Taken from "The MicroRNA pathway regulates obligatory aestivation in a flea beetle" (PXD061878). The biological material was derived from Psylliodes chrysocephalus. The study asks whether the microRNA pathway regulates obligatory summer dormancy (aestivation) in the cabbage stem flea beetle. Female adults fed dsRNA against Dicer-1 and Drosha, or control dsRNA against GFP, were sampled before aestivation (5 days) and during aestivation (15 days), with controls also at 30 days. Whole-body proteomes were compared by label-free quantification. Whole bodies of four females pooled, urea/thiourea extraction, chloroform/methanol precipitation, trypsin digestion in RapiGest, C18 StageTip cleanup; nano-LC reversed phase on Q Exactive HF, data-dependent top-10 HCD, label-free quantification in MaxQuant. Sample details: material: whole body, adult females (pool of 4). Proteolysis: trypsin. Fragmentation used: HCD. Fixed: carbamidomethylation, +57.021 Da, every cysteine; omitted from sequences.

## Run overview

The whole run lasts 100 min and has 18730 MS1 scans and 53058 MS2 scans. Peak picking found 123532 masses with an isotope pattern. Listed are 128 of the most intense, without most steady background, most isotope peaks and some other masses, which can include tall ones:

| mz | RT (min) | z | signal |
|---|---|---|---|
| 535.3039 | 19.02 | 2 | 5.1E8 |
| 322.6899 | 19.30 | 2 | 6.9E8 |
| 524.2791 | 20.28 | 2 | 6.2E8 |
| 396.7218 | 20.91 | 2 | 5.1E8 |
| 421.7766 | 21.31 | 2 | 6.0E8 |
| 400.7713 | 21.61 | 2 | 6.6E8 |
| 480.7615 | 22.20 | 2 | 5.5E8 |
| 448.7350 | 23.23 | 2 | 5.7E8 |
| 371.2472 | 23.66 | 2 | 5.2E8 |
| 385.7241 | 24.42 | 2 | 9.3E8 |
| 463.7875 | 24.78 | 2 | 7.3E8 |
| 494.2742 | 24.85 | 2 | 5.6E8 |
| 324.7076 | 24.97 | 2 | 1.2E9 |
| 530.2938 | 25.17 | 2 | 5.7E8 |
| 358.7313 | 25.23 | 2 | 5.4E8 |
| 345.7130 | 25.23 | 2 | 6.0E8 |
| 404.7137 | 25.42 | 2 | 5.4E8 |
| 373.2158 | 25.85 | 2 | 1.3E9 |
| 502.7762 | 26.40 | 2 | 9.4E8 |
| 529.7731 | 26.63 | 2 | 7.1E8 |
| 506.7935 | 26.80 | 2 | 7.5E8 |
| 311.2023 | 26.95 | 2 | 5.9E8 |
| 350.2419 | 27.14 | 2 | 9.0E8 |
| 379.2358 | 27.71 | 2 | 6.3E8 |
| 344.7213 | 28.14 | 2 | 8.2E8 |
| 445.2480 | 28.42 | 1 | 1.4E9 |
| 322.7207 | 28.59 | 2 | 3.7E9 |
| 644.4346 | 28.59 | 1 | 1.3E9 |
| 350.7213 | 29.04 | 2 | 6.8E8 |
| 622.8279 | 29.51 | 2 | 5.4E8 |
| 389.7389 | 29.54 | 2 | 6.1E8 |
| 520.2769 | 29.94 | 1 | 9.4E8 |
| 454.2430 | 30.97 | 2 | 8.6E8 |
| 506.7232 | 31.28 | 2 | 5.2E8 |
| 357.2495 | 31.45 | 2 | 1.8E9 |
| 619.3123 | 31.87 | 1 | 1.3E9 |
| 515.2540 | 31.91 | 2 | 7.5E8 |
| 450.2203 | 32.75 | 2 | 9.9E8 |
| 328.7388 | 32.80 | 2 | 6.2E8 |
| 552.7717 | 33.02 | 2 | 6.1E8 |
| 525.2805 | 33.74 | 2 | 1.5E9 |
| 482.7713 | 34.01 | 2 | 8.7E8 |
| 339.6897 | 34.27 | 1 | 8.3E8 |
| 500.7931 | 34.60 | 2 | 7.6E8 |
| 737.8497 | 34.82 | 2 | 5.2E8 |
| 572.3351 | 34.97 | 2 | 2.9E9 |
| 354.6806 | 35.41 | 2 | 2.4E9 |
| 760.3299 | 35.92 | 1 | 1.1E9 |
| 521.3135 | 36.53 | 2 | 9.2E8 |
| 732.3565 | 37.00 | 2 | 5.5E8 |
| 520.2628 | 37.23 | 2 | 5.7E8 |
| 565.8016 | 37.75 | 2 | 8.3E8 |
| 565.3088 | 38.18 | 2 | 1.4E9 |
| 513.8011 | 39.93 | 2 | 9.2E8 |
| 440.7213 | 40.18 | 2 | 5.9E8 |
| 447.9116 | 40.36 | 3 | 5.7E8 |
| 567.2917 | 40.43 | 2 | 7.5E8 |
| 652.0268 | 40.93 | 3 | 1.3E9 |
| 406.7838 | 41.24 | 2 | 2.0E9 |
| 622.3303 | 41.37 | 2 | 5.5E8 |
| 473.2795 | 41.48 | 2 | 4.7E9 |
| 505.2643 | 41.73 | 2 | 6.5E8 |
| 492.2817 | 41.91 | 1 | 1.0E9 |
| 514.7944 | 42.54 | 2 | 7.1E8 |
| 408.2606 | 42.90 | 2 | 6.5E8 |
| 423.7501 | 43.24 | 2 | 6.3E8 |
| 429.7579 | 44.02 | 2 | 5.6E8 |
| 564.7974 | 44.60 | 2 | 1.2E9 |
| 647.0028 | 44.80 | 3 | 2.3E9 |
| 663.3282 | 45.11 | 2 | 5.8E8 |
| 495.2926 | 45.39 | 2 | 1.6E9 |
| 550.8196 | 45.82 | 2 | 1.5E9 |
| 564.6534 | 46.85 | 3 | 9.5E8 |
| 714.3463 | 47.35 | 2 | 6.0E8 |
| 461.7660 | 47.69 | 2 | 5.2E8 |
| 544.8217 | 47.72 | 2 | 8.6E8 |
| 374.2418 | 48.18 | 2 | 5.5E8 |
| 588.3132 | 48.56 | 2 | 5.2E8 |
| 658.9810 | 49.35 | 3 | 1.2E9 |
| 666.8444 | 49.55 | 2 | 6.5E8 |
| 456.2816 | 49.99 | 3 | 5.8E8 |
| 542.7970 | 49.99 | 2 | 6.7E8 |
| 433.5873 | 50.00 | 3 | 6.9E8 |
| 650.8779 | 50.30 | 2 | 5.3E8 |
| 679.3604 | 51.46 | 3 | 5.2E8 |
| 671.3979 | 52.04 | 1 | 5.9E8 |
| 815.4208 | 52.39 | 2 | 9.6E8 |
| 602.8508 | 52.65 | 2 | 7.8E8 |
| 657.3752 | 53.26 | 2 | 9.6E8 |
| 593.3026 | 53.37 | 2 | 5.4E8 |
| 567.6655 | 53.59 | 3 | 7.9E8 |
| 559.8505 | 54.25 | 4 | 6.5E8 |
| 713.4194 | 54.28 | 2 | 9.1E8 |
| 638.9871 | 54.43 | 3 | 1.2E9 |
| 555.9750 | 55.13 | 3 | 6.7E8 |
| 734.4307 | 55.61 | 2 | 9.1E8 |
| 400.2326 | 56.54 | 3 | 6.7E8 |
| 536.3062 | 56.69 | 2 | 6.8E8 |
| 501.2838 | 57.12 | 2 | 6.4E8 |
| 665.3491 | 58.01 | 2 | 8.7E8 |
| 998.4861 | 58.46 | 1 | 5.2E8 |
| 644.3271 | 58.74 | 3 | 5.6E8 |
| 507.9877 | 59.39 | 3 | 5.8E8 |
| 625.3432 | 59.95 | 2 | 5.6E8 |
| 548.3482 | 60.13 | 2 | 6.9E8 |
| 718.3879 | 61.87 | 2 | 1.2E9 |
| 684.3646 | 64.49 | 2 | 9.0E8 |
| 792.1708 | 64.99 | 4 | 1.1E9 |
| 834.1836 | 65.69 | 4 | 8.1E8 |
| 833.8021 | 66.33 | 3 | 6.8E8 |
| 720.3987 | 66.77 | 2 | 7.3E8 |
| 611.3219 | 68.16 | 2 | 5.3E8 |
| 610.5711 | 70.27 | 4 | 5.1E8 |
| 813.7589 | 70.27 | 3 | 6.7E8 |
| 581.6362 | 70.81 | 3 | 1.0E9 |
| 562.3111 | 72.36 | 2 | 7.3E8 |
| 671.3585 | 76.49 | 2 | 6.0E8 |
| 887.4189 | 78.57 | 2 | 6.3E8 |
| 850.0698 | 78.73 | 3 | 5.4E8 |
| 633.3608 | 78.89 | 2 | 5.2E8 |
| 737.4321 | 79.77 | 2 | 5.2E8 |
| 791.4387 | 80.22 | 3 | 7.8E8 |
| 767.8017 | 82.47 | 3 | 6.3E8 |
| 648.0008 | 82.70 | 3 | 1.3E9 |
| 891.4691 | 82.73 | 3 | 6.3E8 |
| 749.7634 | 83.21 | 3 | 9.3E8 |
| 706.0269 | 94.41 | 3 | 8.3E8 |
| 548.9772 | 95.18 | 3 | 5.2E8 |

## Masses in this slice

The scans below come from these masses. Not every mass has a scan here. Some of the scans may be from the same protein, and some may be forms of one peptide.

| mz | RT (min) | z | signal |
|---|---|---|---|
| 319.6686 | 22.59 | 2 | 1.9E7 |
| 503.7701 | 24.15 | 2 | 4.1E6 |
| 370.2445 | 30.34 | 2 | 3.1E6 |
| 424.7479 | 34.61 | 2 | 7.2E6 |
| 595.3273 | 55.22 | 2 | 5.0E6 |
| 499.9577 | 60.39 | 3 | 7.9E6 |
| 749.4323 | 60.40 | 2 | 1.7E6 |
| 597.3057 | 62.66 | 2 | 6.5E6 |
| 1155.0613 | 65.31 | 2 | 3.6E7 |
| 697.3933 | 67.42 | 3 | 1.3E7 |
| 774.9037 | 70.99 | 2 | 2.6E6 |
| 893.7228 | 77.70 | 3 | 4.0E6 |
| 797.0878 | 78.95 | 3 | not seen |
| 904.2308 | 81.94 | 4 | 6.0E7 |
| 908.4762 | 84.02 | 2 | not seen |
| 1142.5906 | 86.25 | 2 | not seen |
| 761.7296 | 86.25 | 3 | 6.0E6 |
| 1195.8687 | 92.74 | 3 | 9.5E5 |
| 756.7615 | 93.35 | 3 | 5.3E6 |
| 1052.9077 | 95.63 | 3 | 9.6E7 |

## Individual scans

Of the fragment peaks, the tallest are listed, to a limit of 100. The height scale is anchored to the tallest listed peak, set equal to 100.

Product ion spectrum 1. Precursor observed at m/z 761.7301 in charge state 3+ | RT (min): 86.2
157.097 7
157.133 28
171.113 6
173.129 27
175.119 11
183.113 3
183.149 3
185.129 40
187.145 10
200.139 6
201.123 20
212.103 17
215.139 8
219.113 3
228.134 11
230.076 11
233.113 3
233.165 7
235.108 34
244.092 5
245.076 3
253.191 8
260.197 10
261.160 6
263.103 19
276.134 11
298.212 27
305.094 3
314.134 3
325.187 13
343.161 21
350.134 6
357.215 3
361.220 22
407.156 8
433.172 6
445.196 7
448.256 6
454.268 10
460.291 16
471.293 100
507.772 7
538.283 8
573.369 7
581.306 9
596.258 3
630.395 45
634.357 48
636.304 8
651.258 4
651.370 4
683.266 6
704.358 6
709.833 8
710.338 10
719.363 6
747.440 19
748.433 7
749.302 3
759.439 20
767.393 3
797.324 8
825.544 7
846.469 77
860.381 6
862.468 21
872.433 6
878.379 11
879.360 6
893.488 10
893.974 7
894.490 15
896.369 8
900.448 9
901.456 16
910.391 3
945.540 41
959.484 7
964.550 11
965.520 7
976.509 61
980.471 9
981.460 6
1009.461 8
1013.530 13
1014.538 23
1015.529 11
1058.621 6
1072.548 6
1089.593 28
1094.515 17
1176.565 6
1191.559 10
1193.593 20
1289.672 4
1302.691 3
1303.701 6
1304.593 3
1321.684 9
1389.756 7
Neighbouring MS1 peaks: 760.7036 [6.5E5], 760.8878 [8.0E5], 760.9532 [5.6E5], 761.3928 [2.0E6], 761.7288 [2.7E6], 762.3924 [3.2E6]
Identified fragments: 157.133 a2, 185.129 b2, 260.197 y2, 298.212 b3, 325.187 int. PNL, 343.161 int. Q(deam)NV, 350.134 int. SDF, 357.215 y3-NH3, 407.156 int. FGSD, 454.268 y4-NH3, 471.293 y4, 634.357 y5, 704.358 b7, 747.440 y6, 862.468 y7, 959.484 y8-NH3, 976.509 y8, 980.471 b9, 1089.593 y9, 1094.515 b10, 1176.565 b11-NH3, 1193.593 b11
Candidates, best first:
  ALIFGSDFQ(deam)NVINDIYPNLK picked at isotope +1 | fair, 65%
  ALIFGSDFQN(deam)VINDIYPNLK picked at isotope +1 | speculative, 25%
From: Very long-chain fatty acid transport protein (PSYICH_LOCUS1452, A0A9P0G527)

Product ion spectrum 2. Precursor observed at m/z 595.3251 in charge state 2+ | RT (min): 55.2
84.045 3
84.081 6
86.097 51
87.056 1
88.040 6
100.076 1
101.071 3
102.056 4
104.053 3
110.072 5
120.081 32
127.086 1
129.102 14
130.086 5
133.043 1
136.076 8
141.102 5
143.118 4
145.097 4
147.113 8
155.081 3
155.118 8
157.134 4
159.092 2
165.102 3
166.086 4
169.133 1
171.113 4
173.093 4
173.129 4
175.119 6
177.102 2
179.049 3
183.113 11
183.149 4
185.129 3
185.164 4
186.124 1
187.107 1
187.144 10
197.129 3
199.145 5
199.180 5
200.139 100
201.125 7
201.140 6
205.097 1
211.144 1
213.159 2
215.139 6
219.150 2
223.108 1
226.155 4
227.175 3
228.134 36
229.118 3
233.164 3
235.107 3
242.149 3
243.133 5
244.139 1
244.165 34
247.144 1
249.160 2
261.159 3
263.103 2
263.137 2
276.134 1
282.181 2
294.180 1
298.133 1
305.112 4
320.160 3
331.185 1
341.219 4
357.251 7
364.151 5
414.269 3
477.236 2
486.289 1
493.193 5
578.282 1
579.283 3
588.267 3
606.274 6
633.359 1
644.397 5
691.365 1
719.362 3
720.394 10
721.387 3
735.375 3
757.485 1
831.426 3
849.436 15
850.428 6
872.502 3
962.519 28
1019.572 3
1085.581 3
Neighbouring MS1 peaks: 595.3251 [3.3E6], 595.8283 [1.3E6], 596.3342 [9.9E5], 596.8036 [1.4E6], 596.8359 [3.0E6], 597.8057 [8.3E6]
Identified fragments: 84.045 imm E-H2O, 84.081 imm K-NH3, 86.097 imm L/I, 87.056 a1, 102.056 imm E, 120.081 imm F, 129.102 y1-H2O, 130.086 y1-NH3, 147.113 y1, 183.149 int. LP-CO, 199.180 int. II-CO, 200.139 a2, 211.144 int. LP, 215.139 int. IE-CO, 226.155 y2-H2O, 227.175 int. II, 228.134 b2, 235.107 int. SF, 243.133 int. IE, 244.165 y2, 341.219 b3, 357.251 y3, 364.151 int. ESF, 477.236 int. IESF, 486.289 y4, 493.193 int. ESFE, 633.359 y5, 720.394 y6, 831.426 y7-H2O, 849.436 y7, 962.519 y8
Candidates, best first:
  NIIESFELPK | firm, 99%
From: Uncharacterized protein (PSYICH_LOCUS6088, A0A9P0CV56)

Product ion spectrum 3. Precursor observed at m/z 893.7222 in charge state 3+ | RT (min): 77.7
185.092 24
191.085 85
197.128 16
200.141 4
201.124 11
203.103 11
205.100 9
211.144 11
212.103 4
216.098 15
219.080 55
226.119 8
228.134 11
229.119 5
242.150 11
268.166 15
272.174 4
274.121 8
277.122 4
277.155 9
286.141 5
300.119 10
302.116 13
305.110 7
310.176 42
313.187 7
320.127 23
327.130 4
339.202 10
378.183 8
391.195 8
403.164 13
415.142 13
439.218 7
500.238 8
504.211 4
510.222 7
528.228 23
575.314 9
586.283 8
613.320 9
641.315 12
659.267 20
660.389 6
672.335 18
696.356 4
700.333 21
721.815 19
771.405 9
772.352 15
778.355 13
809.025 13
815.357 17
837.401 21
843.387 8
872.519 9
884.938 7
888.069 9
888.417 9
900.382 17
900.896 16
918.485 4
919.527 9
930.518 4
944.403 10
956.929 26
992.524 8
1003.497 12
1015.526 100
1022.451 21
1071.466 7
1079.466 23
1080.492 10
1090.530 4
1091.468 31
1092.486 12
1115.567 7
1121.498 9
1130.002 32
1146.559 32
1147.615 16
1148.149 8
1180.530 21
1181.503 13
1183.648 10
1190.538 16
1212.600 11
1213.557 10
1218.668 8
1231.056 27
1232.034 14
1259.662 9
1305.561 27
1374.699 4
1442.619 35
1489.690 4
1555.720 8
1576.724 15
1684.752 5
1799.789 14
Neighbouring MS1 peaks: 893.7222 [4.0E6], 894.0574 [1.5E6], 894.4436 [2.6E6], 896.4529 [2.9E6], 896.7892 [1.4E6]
Identified fragments: 185.092 int. TT-H2O, 191.085 a2, 201.124 int. ID-CO, 203.103 int. TT, 216.098 int. TN, 219.080 b2, 229.119 int. ID, 302.116 b3-H2O, 310.176 y2, 320.127 b3, 403.164 b4-H2O, 439.218 y3, 504.211 b5-H2O, 586.283 y4, 700.333 y5, 721.815 y11++, 778.355 y12++, 815.357 y6, 900.382 y14++, 944.403 y7, 956.929 y15++, 1022.451 y16++, 1079.466 y17++, 1091.468 y8, 1121.498 y18-NH3++, 1130.002 y18++, 1180.530 y19++, 1190.538 y9, 1231.056 y20++, 1305.561 y10, 1442.619 y11, 1555.720 y12, 1684.752 y13, 1799.789 y14
Candidates, best first:
  SMTTTNMIDEIHDVFEDNFEYK | firm, 99%
From: ATP-dependent (S)-NAD(P)H-hydrate dehydratase (PSYICH_LOCUS6230, A0A9P0CNA4)
Likely interfering peptide: LPSDDLMPFVGFGTYK [z=2] - 211.144 b2, 528.228 b5, 641.315 b6, 672.335 y6, 771.405 y7, 772.352 b7, 1015.526 y9, 1146.559 y10

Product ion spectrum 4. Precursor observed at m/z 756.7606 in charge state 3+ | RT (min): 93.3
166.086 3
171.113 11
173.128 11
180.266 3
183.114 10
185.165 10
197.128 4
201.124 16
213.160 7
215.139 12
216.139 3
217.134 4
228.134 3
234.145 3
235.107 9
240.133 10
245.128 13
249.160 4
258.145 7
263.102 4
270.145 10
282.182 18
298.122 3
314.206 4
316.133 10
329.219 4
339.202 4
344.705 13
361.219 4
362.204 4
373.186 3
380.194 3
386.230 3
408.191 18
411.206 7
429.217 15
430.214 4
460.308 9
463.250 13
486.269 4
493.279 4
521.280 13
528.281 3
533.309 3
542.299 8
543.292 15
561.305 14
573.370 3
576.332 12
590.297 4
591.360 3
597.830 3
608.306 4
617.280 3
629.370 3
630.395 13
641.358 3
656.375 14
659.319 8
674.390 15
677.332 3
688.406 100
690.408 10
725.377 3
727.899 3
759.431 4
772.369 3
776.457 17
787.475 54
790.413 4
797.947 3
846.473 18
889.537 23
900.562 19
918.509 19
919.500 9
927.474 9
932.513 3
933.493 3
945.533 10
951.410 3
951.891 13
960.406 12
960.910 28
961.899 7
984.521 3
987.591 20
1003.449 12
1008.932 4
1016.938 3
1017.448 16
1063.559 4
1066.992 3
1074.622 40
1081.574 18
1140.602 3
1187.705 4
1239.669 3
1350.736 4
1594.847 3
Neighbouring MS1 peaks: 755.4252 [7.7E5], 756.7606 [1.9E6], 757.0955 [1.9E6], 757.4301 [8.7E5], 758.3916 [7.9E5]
Identified fragments: 171.113 b2, 173.128 int. LS-CO, 183.114 int. LS-H2O, 185.165 int. IV-CO, 197.128 int. VP, 201.124 int. LS, 213.160 int. IV, 217.134 int. PF-CO, 240.133 b3-H2O, 245.128 int. PF, 258.145 b3, 298.122 int. PMS-H2O, 314.206 int. SLI, 316.133 int. PMS, 339.202 b4-H2O, 344.705 y6++, 408.191 int. PFY, 429.217 int. PMSL, 460.308 y4, 521.280 int. IPFY, 533.309 a6, 542.299 int. PMSLI, 543.292 b6-H2O, 561.305 b6, 591.360 y5, 608.306 int. PFYLS, 656.375 b7-H2O, 674.390 b7, 688.406 y6, 787.475 y7, 797.947 y14++, 900.562 y8, 918.509 b9, 919.500 y16-NH3++, 987.591 y9, 1063.559 b10-H2O, 1074.622 y10, 1081.574 b10, 1187.705 y11
Candidates, best first:
  IGSVGFIPFYLSSIVPMSLIK | firm, 99%
From: Very long-chain fatty acid transport protein (PSYICH_LOCUS1452, A0A9P0G527)

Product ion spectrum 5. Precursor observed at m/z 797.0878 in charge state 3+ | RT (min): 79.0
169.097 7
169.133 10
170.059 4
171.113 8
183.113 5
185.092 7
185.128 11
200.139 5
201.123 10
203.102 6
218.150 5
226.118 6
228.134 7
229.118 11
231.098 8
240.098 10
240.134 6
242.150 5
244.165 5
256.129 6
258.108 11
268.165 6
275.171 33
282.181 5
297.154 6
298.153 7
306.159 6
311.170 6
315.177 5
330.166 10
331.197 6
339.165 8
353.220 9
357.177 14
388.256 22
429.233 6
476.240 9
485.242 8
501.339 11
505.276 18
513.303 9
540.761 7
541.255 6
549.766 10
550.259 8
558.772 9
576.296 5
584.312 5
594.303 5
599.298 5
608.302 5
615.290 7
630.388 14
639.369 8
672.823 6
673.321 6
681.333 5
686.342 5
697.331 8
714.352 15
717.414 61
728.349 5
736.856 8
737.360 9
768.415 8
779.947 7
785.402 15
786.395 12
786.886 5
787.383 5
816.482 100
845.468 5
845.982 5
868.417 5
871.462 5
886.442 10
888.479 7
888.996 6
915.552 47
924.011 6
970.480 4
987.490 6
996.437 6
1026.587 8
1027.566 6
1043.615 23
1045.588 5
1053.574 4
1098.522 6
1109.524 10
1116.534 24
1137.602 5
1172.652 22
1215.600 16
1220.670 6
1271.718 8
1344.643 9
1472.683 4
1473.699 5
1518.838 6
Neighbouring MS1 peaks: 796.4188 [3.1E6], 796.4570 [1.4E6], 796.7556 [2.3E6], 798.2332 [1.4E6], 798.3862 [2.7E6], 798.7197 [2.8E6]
Identified fragments: 171.113 int. VA, 185.092 int. TT-H2O, 200.139 y2-H2O, 201.123 y2-NH3, 203.102 int. TT, 218.150 y2, 228.134 int. QV, 229.118 int. EV, 231.098 int. TE, 240.098 int. EQ-H2O, 242.150 int. IGA, 258.108 int. EQ, 275.171 y3, 298.153 b2-NH3, 315.177 b2, 330.166 int. TEV, 339.165 int. VEQ-H2O, 357.177 int. VEQ, 388.256 y4, 429.233 int. VSEI, 485.242 b9-H2O++, 501.339 y5, 513.303 y10-H2O++, 549.766 b10-H2O++, 550.259 b10-NH3++, 558.772 b10++, 599.298 b11-H2O++, 608.302 b11++, 615.290 b5, 630.388 y6, 672.823 b12++, 673.321 b12++ iso1, 697.331 b6-NH3, 714.352 b6, 717.414 y7, 728.349 b13-NH3++, 736.856 b13++, 737.360 b13++ iso1, 785.402 b7, 786.395 b14++, 816.482 y8, 886.442 b8, 915.552 y9, 987.490 b9, 1026.587 y10-NH3, 1043.615 y10, 1098.522 b10-H2O, 1116.534 b10, 1172.652 y11, 1215.600 b11, 1271.718 y12, 1344.643 b12
Candidates, best first:
  WKGENVATTEVEQVVSEIIGAK picked at isotope +2 | firm, 99%
From: Very long-chain fatty acid transport protein (PSYICH_LOCUS1452, A0A9P0G527)

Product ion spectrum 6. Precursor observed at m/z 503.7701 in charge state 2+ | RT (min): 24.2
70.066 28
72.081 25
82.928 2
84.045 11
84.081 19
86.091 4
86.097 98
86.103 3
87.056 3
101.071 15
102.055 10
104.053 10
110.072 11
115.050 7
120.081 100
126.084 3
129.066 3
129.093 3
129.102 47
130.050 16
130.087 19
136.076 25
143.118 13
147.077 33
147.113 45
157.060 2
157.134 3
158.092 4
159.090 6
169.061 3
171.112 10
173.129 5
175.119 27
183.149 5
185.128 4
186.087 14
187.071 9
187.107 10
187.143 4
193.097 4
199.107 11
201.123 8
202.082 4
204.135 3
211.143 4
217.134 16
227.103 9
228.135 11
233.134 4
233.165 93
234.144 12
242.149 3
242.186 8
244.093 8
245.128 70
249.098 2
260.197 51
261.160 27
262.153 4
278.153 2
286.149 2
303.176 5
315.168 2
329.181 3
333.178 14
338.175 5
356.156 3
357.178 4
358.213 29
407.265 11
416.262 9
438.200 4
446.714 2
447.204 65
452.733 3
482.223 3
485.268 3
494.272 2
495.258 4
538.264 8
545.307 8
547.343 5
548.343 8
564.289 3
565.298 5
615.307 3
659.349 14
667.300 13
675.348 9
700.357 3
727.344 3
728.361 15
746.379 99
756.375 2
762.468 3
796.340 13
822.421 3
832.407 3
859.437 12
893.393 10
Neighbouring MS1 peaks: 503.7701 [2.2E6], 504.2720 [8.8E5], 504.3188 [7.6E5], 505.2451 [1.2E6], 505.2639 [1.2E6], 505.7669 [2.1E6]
Identified fragments: 84.045 imm E-H2O, 86.097 imm L/I, 87.056 imm N, 101.071 imm Q, 102.055 imm E, 120.081 imm F, 158.092 y1-NH3, 175.119 y1, 233.165 a2, 261.160 b2, 286.149 y2-NH3, 303.176 y2, 315.168 int. LSN, 357.178 int. NEI, 416.262 y3, 495.258 prec-NH3++, 545.307 y4, 659.349 y5, 728.361 y6-H2O, 746.379 y6
Candidates, best first:
  FLSNEIQR | firm, 99%
From: Uncharacterized protein (PSYICH_LOCUS6088, A0A9P0CV56)

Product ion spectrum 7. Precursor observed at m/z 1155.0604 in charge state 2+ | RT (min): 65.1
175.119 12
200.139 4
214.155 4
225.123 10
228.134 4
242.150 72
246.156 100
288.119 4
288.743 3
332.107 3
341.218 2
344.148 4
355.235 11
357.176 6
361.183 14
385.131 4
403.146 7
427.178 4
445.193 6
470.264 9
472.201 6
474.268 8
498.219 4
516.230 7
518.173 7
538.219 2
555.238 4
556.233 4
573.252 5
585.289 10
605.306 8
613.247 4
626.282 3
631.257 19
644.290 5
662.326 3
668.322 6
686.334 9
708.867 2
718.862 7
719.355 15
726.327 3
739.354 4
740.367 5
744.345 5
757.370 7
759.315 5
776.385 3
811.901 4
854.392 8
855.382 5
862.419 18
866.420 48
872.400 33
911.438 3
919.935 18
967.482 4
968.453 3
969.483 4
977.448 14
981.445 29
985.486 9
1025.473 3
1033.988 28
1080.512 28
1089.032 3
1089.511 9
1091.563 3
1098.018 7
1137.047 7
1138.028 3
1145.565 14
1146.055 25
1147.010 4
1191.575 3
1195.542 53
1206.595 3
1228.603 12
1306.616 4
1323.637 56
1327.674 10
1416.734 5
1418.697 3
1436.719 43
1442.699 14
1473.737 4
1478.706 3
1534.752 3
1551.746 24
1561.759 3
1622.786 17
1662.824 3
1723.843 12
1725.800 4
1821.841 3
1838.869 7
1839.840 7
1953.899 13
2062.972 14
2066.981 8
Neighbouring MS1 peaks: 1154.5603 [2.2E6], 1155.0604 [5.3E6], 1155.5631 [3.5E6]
Identified fragments: no ion series assigned
Candidates, best first: unidentified

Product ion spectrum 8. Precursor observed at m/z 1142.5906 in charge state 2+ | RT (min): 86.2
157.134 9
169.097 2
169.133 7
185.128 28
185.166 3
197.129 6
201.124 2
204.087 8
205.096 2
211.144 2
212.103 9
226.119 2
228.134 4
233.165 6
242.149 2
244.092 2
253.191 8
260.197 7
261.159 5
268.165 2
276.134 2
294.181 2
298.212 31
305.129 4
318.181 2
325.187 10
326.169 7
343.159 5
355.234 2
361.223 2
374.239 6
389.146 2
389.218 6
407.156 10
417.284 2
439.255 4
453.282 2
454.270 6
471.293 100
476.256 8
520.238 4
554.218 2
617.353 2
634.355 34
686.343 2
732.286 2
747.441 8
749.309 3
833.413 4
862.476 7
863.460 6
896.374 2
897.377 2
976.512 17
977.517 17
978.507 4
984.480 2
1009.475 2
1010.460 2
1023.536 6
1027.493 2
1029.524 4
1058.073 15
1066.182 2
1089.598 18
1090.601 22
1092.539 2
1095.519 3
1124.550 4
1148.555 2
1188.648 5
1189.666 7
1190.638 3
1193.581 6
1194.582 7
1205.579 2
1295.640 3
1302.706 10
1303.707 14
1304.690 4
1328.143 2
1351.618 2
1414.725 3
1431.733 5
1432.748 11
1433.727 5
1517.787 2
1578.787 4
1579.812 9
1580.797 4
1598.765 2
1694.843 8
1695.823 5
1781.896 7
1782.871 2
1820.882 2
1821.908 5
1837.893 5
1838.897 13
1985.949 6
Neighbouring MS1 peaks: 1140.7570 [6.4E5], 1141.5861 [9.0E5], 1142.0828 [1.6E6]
Identified fragments: 157.134 a2, 185.128 b2, 205.096 int. FG, 212.103 int. PN, 228.134 int. IN, 233.165 int. IF-CO, 244.092 int. QN(deam), 260.197 y2, 261.159 int. IF, 276.134 int. FQ, 298.212 b3, 318.181 int. IFG, 325.187 int. PNL, 343.159 int. QN(deam)V, 374.239 y3, 407.156 int. FGSD, 453.282 y4-H2O, 454.270 y4-NH3, 471.293 y4, 634.355 y5, 686.343 b7-H2O, 747.441 y6, 833.413 b8-H2O, 862.476 y7, 976.512 y8, 977.517 y8 iso1, 984.480 y17-NH3++, 1089.598 y9, 1090.601 y9 iso1, 1188.648 y10, 1193.581 b11, 1194.582 b11 iso1, 1414.725 y12-NH3, 1431.733 y12, 1432.748 y12 iso1, 1820.882 y16-NH3, 1837.893 y16, 1838.897 y16 iso1
Candidates, best first:
  ALIFGSDFQN(deam)VINDIYPNLK picked at isotope +2 | tentative, 55%
  ALIFGSDFQ(deam)NVINDIYPNLK picked at isotope +2 | speculative, 30%
From: Very long-chain fatty acid transport protein (PSYICH_LOCUS1452, A0A9P0G527)

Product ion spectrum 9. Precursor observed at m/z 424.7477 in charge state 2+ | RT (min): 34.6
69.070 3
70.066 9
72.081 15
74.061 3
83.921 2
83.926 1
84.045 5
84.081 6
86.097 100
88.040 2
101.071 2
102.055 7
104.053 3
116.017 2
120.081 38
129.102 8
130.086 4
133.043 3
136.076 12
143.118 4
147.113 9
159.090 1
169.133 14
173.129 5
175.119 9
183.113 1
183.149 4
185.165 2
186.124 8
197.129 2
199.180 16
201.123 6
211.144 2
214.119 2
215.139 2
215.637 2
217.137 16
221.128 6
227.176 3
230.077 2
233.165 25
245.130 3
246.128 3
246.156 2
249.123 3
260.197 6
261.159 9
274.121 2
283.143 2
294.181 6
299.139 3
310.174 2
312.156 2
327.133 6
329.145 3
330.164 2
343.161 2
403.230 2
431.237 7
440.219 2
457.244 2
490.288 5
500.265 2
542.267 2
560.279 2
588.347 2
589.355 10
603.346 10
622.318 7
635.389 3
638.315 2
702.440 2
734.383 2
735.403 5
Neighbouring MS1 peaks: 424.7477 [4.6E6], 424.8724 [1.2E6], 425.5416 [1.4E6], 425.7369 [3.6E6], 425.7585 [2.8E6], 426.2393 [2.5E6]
Identified fragments: 72.081 imm V, 84.081 imm K-NH3, 86.097 imm L/I, 88.040 imm D, 120.081 imm F, 129.102 y1-H2O, 130.086 y1-NH3, 147.113 y1, 199.180 a2, 227.176 b2, 230.077 int. ND, 246.128 y4-NH3++, 294.181 y2, 329.145 int. NDV, 343.161 int. LND, 622.318 y5, 735.403 y6
Candidates, best first:
  ILNDVFK | fair, 80%
From: Very long-chain fatty acid transport protein (PSYICH_LOCUS1452, A0A9P0G527), if the peptide is right

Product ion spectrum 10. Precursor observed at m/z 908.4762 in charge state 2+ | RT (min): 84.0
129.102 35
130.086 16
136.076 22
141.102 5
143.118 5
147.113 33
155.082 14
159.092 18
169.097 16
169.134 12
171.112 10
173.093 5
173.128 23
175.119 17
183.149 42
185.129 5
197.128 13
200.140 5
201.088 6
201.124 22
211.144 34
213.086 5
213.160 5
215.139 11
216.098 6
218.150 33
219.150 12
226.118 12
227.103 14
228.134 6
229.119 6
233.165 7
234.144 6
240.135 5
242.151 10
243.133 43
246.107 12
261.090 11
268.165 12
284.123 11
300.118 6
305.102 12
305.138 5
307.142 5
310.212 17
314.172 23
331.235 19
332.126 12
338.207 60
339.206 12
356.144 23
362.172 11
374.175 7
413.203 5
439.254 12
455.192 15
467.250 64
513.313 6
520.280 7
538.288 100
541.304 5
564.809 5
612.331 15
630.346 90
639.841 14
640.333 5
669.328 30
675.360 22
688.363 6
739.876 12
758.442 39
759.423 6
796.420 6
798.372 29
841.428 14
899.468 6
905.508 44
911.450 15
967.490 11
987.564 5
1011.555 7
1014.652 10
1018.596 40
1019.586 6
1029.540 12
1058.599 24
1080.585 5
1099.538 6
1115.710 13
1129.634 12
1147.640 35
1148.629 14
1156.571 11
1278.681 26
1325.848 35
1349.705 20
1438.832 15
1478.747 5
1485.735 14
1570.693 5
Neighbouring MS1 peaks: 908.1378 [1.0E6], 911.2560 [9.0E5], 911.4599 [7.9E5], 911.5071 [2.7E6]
Identified fragments: 129.102 y1-H2O, 130.086 y1-NH3, 147.113 y1, 173.093 int. EA-CO, 185.129 int. IA, 197.128 a2, 200.140 y2-H2O, 201.088 int. EA, 201.124 y2-NH3, 215.139 int. LE-CO, 218.150 y2, 229.119 int. DI, 243.133 int. LE, 261.090 int. ME, 300.118 int. PSD, 310.212 a3, 314.172 int. LEA, 331.235 y3, 332.126 int. EAM, 338.207 b3, 374.175 int. MEL, 413.203 int. PSDI, 439.254 a4, 467.250 b4, 520.280 b5-H2O, 538.288 b5, 612.331 y6-H2O, 630.346 y6, 639.841 y11++, 669.328 b6, 675.360 y12++, 739.876 y13++, 758.442 y7, 796.420 y14++, 798.372 b7, 899.468 prec-H2O++, 905.508 y8, 911.450 b8, 1018.596 y9, 1129.634 y10-H2O, 1147.640 y10, 1278.681 y11, 1349.705 y12, 1478.747 y13, 1485.735 b13
Candidates, best first:
  (pyro)-QLLEAMELFKPSDIAK | good, 90%
From: Serine/threonine-protein phosphatase 4 regulatory subunit 1 (PSYICH_LOCUS6583, A0A9P0GE65)

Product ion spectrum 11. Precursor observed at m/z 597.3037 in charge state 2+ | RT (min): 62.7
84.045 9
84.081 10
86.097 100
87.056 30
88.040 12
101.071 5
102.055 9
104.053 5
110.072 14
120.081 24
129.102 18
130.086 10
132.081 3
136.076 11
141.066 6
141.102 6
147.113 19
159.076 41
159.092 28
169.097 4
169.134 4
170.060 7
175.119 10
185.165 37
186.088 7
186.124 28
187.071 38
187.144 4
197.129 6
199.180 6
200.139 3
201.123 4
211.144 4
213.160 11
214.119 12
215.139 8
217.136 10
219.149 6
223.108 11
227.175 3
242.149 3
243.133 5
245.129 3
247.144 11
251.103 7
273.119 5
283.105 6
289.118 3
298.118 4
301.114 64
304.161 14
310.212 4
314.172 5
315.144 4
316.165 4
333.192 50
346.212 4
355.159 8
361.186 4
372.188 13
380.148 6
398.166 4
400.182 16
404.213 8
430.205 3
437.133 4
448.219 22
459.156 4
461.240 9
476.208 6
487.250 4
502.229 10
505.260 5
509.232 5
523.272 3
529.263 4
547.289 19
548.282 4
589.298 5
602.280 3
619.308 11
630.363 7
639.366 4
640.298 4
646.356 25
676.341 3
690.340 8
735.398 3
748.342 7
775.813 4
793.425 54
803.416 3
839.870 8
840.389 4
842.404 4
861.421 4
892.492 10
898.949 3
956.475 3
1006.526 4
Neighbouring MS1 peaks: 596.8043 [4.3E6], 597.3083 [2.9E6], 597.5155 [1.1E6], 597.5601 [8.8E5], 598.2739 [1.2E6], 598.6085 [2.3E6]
Identified fragments: 84.081 imm K-NH3, 87.056 imm N, 88.040 a1, 120.081 imm F, 129.102 y1-H2O, 130.086 y1-NH3, 147.113 y1, 159.076 a2, 159.092 imm W, 186.088 int. AN, 186.124 int. NV-CO, 187.071 b2, 214.119 int. NV, 219.149 int. VF-CO, 247.144 int. VF, 273.119 a3, 283.105 b3-H2O, 301.114 b3, 314.172 int. VVD, 316.165 y2-NH3, 333.192 y2, 346.212 int. VFV, 361.186 int. NVF, 372.188 a4, 400.182 b4, 430.205 y3-H2O, 448.219 y3, 461.240 int. FVVD, 547.289 y4, 646.356 y5, 793.425 y6, 842.404 b8-H2O, 892.492 y7, 1006.526 y8
Candidates, best first:
  DANVFVVDWK picked at isotope +1 | firm, 99%
From: Lipase domain-containing protein (PSYICH_LOCUS9575, A0A9P0CRG7)

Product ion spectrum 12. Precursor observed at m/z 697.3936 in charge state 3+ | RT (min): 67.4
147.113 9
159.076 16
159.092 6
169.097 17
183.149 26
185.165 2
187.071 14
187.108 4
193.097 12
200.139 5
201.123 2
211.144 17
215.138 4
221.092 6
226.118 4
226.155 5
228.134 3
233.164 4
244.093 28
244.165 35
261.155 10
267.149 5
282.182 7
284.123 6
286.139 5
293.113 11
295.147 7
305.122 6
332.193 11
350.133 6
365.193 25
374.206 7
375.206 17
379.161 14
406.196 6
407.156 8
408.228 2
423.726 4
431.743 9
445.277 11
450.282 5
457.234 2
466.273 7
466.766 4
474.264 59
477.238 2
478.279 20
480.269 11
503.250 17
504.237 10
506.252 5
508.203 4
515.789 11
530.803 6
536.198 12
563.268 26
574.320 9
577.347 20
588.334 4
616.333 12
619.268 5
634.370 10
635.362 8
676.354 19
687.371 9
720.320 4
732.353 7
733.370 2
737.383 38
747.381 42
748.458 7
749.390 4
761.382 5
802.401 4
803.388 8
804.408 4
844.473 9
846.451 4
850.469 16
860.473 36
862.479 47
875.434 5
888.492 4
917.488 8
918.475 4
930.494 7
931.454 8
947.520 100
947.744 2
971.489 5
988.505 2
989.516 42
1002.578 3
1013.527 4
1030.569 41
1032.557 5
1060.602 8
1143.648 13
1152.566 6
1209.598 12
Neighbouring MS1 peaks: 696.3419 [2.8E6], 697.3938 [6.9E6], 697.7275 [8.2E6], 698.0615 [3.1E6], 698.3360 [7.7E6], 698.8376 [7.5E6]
Identified fragments: 147.113 y1, 169.097 int. PA, 183.149 int. LP-CO, 200.139 a2, 211.144 int. LP, 228.134 b2, 261.155 y2, 282.182 int. PAL, 284.123 int. DPA, 286.139 int. GLD, 293.113 int. YE, 332.193 y3, 365.193 b3, 374.206 int. PLY, 406.196 int. LYE, 431.743 b8++, 445.277 y4, 450.282 a4, 474.264 y8++, 477.238 int. YELA, 478.279 b4, 480.269 b9++, 503.250 int. PLYE, 515.789 b10++, 530.803 y9++, 574.320 y5, 577.347 b5, 616.333 int. PLYEL, 634.370 b6, 687.371 int. PLYELA, 737.383 y6, 844.473 b8-H2O, 850.469 y7, 862.479 b8, 930.494 y8-NH3, 947.520 y8, 1002.578 a10, 1030.569 b10, 1060.602 y9, 1143.648 b11
Candidates, best first:
  INHIVGLDPALPLYELANK | firm, 99%
From: Lipase domain-containing protein (PSYICH_LOCUS9575, A0A9P0CRG7)

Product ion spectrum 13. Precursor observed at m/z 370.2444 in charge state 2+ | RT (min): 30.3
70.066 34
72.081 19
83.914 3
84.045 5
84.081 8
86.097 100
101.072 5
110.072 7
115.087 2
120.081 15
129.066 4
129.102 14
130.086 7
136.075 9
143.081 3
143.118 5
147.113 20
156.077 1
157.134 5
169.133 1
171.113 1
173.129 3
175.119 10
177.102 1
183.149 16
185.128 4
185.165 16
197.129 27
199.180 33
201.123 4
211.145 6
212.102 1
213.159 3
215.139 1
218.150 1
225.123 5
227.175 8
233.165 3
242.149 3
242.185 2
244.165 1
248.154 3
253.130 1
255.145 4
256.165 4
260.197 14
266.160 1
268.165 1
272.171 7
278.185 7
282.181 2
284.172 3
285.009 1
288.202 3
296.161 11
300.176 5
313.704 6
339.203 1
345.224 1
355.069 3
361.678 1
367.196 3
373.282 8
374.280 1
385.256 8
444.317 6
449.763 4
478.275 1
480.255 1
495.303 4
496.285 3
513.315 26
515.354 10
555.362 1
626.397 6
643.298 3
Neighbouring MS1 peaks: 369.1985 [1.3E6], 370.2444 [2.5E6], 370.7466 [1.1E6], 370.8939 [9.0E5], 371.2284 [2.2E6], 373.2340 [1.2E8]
Identified fragments: 70.066 imm P, 86.097 imm L/I, 157.134 a2, 175.119 y1, 185.128 b2, 278.185 y5++, 282.181 b3, 313.704 y6++, 345.224 y3, 555.362 y5, 626.397 y6
Candidates, best first:
  LAPLLGR | tentative, 40%
From: Serine/threonine-protein phosphatase 4 regulatory subunit 1 (PSYICH_LOCUS6583, A0A9P0GE65), if the peptide is right

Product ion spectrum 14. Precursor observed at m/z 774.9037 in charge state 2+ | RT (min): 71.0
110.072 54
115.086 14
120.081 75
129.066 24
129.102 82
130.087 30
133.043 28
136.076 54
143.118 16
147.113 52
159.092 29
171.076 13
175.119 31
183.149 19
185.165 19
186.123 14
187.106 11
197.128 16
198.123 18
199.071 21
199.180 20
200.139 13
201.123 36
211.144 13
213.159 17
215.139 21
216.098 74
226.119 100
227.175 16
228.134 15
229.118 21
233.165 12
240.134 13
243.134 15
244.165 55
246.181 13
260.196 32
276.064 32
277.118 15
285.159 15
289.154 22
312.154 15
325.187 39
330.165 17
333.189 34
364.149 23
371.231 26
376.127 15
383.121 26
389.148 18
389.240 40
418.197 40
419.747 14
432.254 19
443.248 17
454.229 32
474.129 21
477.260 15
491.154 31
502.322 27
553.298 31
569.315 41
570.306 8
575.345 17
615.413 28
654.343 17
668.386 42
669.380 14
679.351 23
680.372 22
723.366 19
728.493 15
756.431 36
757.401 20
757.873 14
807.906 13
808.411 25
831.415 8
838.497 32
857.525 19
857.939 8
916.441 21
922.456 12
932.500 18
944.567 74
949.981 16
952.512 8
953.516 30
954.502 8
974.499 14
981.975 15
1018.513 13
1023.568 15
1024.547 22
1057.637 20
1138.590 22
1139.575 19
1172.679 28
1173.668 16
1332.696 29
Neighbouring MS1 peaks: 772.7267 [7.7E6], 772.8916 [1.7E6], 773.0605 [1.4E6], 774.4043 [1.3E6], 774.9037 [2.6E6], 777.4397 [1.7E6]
Identified fragments: 129.102 y1-H2O, 130.087 y1-NH3, 133.043 imm C(cam), 147.113 y1, 199.071 b2-NH3, 216.098 b2, 260.196 y2, 312.154 int. ISE-H2O, 330.165 int. ISE, 371.231 y3-H2O, 376.127 b3, 389.148 int. CDI, 389.240 y3, 443.248 int. ISEI, 474.129 b4-NH3, 491.154 b4, 502.322 y4, 615.413 y5, 728.493 y6, 857.525 y7, 944.567 y8, 1057.637 y9, 1172.679 y10, 1332.696 y11
Candidates, best first:
  TNCDISEILIELK picked at isotope +1 | firm, 99%
From: Serine/threonine-protein phosphatase 4 regulatory subunit 1 (PSYICH_LOCUS6583, A0A9P0GE65)

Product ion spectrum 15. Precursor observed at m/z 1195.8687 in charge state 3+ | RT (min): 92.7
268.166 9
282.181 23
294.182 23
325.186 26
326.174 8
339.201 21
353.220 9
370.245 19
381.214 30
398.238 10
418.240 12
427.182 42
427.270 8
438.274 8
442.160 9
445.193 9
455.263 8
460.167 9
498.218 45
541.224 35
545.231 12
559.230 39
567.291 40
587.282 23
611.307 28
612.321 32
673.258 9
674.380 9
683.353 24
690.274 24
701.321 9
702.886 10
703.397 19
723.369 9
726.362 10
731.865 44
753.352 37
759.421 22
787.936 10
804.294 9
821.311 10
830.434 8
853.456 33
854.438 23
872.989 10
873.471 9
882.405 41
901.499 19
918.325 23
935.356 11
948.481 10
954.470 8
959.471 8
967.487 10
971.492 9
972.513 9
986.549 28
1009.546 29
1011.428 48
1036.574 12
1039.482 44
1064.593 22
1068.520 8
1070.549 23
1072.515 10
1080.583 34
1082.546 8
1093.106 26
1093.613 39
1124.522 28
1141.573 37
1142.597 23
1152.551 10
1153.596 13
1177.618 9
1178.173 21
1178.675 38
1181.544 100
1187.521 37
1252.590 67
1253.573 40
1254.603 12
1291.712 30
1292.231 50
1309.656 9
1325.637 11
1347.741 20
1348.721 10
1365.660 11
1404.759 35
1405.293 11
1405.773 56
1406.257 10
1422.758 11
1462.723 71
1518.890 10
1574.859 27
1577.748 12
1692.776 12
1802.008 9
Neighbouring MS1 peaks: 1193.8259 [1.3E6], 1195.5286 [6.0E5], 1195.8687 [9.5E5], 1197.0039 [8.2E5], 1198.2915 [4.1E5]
Identified fragments: 282.181 int. PLA, 294.182 y2, 325.186 int. NPL, 339.201 int. PLAG, 381.214 y3, 442.160 b4-H2O, 460.167 b4, 541.224 b5-H2O, 559.230 b5, 567.291 y4, 587.282 int. PLNFD, 673.258 b6-NH3, 690.274 b6, 731.865 y13++, 753.352 y6, 804.294 b7-NH3, 821.311 b7, 882.405 y7, 918.325 b8-NH3, 935.356 b8, 1011.428 y8, 1124.522 y9, 1181.544 y10, 1252.590 y11, 1365.660 y12, 1462.723 y13, 1577.748 y14
Candidates, best first:
  EDTNVMMNPLNFDLEENDPLAGLEEGEWSFK picked at isotope +2 | good, 85%
  EDTNVMMNPLNFDLEEN(deam)DPLAGLEEGEWSFK picked at isotope +1 | speculative, 10%
Deamidation and a 13C precursor both add about 1 Da.
From: Serine/threonine-protein phosphatase 4 regulatory subunit 1 (PSYICH_LOCUS6583, A0A9P0GE65)

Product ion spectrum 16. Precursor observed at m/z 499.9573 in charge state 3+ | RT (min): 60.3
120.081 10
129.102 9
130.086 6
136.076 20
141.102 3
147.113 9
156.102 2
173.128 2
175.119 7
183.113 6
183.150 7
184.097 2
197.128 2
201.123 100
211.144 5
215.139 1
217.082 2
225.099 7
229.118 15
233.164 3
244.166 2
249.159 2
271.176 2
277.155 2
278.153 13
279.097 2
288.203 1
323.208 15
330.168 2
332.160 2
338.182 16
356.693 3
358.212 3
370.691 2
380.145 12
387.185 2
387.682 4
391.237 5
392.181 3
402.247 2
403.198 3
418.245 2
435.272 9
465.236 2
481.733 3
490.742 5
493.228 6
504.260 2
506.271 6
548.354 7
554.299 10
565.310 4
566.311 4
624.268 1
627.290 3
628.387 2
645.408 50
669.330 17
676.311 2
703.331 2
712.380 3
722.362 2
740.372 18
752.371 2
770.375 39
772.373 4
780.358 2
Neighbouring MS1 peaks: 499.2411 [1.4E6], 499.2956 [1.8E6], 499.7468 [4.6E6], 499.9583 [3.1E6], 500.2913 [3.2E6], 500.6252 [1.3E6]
Identified fragments: 120.081 imm F, 136.076 imm Y, 175.119 y1, 225.099 b2, 271.176 y2-NH3, 288.203 y2, 323.208 y5++, 332.160 int. PAY, 338.182 b3, 358.212 int. PLF, 370.691 b7++, 403.198 int. PAYA, 418.245 y3-NH3, 435.272 y3, 506.271 b5, 548.354 y4, 628.387 y5-NH3, 645.408 y5, 669.330 b6, 712.380 a7, 722.362 b7-H2O, 740.372 b7
Candidates, best first:
  SHLPAYAIPLFLR | firm, 99%
From: Very long-chain fatty acid transport protein (PSYICH_LOCUS1452, A0A9P0G527)

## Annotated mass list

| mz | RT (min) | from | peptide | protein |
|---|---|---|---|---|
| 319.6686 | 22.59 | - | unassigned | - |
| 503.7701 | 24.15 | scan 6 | FLSNEIQR | Uncharacterized protein (A0A9P0CV56) |
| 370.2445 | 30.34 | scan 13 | LAPLLGR (only a guess) | Serine/threonine-protein phosphatase 4 regulatory subunit 1 (A0A9P0GE65), if the peptide is right |
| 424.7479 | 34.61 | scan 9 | ILNDVFK (uncertain) | Very long-chain fatty acid transport protein (A0A9P0G527), if the peptide is right |
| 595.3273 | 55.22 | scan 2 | NIIESFELPK | Uncharacterized protein (A0A9P0CV56) |
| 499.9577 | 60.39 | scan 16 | SHLPAYAIPLFLR | Very long-chain fatty acid transport protein (A0A9P0G527) |
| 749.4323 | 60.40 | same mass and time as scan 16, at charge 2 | SHLPAYAIPLFLR | Very long-chain fatty acid transport protein (A0A9P0G527) |
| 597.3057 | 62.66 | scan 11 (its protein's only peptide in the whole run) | DANVFVVDWK picked at isotope +1 | Lipase domain-containing protein (A0A9P0CRG7) (rests on one peptide) |
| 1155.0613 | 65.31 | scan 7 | unassigned | - |
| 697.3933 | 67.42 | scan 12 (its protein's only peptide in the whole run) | INHIVGLDPALPLYELANK | Lipase domain-containing protein (A0A9P0CRG7) (rests on one peptide) |
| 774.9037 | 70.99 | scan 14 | TNCDISEILIELK picked at isotope +1 | Serine/threonine-protein phosphatase 4 regulatory subunit 1 (A0A9P0GE65) |
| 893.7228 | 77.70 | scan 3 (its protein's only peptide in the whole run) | SMTTTNMIDEIHDVFEDNFEYK | ATP-dependent (S)-NAD(P)H-hydrate dehydratase (A0A9P0CNA4) (rests on one peptide) |
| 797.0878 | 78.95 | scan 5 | WKGENVATTEVEQVVSEIIGAK picked at isotope +2 | Very long-chain fatty acid transport protein (A0A9P0G527) |
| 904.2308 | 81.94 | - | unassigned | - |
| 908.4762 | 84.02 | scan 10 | (pyro)-QLLEAMELFKPSDIAK | Serine/threonine-protein phosphatase 4 regulatory subunit 1 (A0A9P0GE65) |
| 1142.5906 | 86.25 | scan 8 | ALIFGSDFQN(deam)VINDIYPNLK picked at isotope +2 (uncertain) | Very long-chain fatty acid transport protein (A0A9P0G527) |
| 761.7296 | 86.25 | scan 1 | ALIFGSDFQ(deam)NVINDIYPNLK picked at isotope +1 (uncertain) | Very long-chain fatty acid transport protein (A0A9P0G527) |
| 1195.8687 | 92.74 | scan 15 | EDTNVMMNPLNFDLEENDPLAGLEEGEWSFK picked at isotope +2 | Serine/threonine-protein phosphatase 4 regulatory subunit 1 (A0A9P0GE65) |
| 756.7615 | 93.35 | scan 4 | IGSVGFIPFYLSSIVPMSLIK | Very long-chain fatty acid transport protein (A0A9P0G527) |
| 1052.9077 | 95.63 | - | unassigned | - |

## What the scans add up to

- Scans 1, 4, 5, 8 and 16: 4 peptides of Very long-chain fatty acid transport protein (PSYICH_LOCUS1452, A0A9P0G527). These scans cover residues 167-186, 395-415, 506-527 and 566-578 of its 637 residues. Scan 9 may belong here too.
- Scans 2 and 6: 2 peptides of Uncharacterized protein (PSYICH_LOCUS6088, A0A9P0CV56). These scans cover residues 143-150 and 362-371 of its 497 residues.
- Scans 10, 14 and 15: 3 peptides of Serine/threonine-protein phosphatase 4 regulatory subunit 1 (PSYICH_LOCUS6583, A0A9P0GE65). These scans cover residues 325-355, 409-421 and 716-731 of its 880 residues. Scan 13 may belong here too.
- Scans 11 and 12: 2 peptides of Lipase domain-containing protein (PSYICH_LOCUS9575, A0A9P0CRG7). These scans cover residues 112-121 and 183-201 of its 323 residues.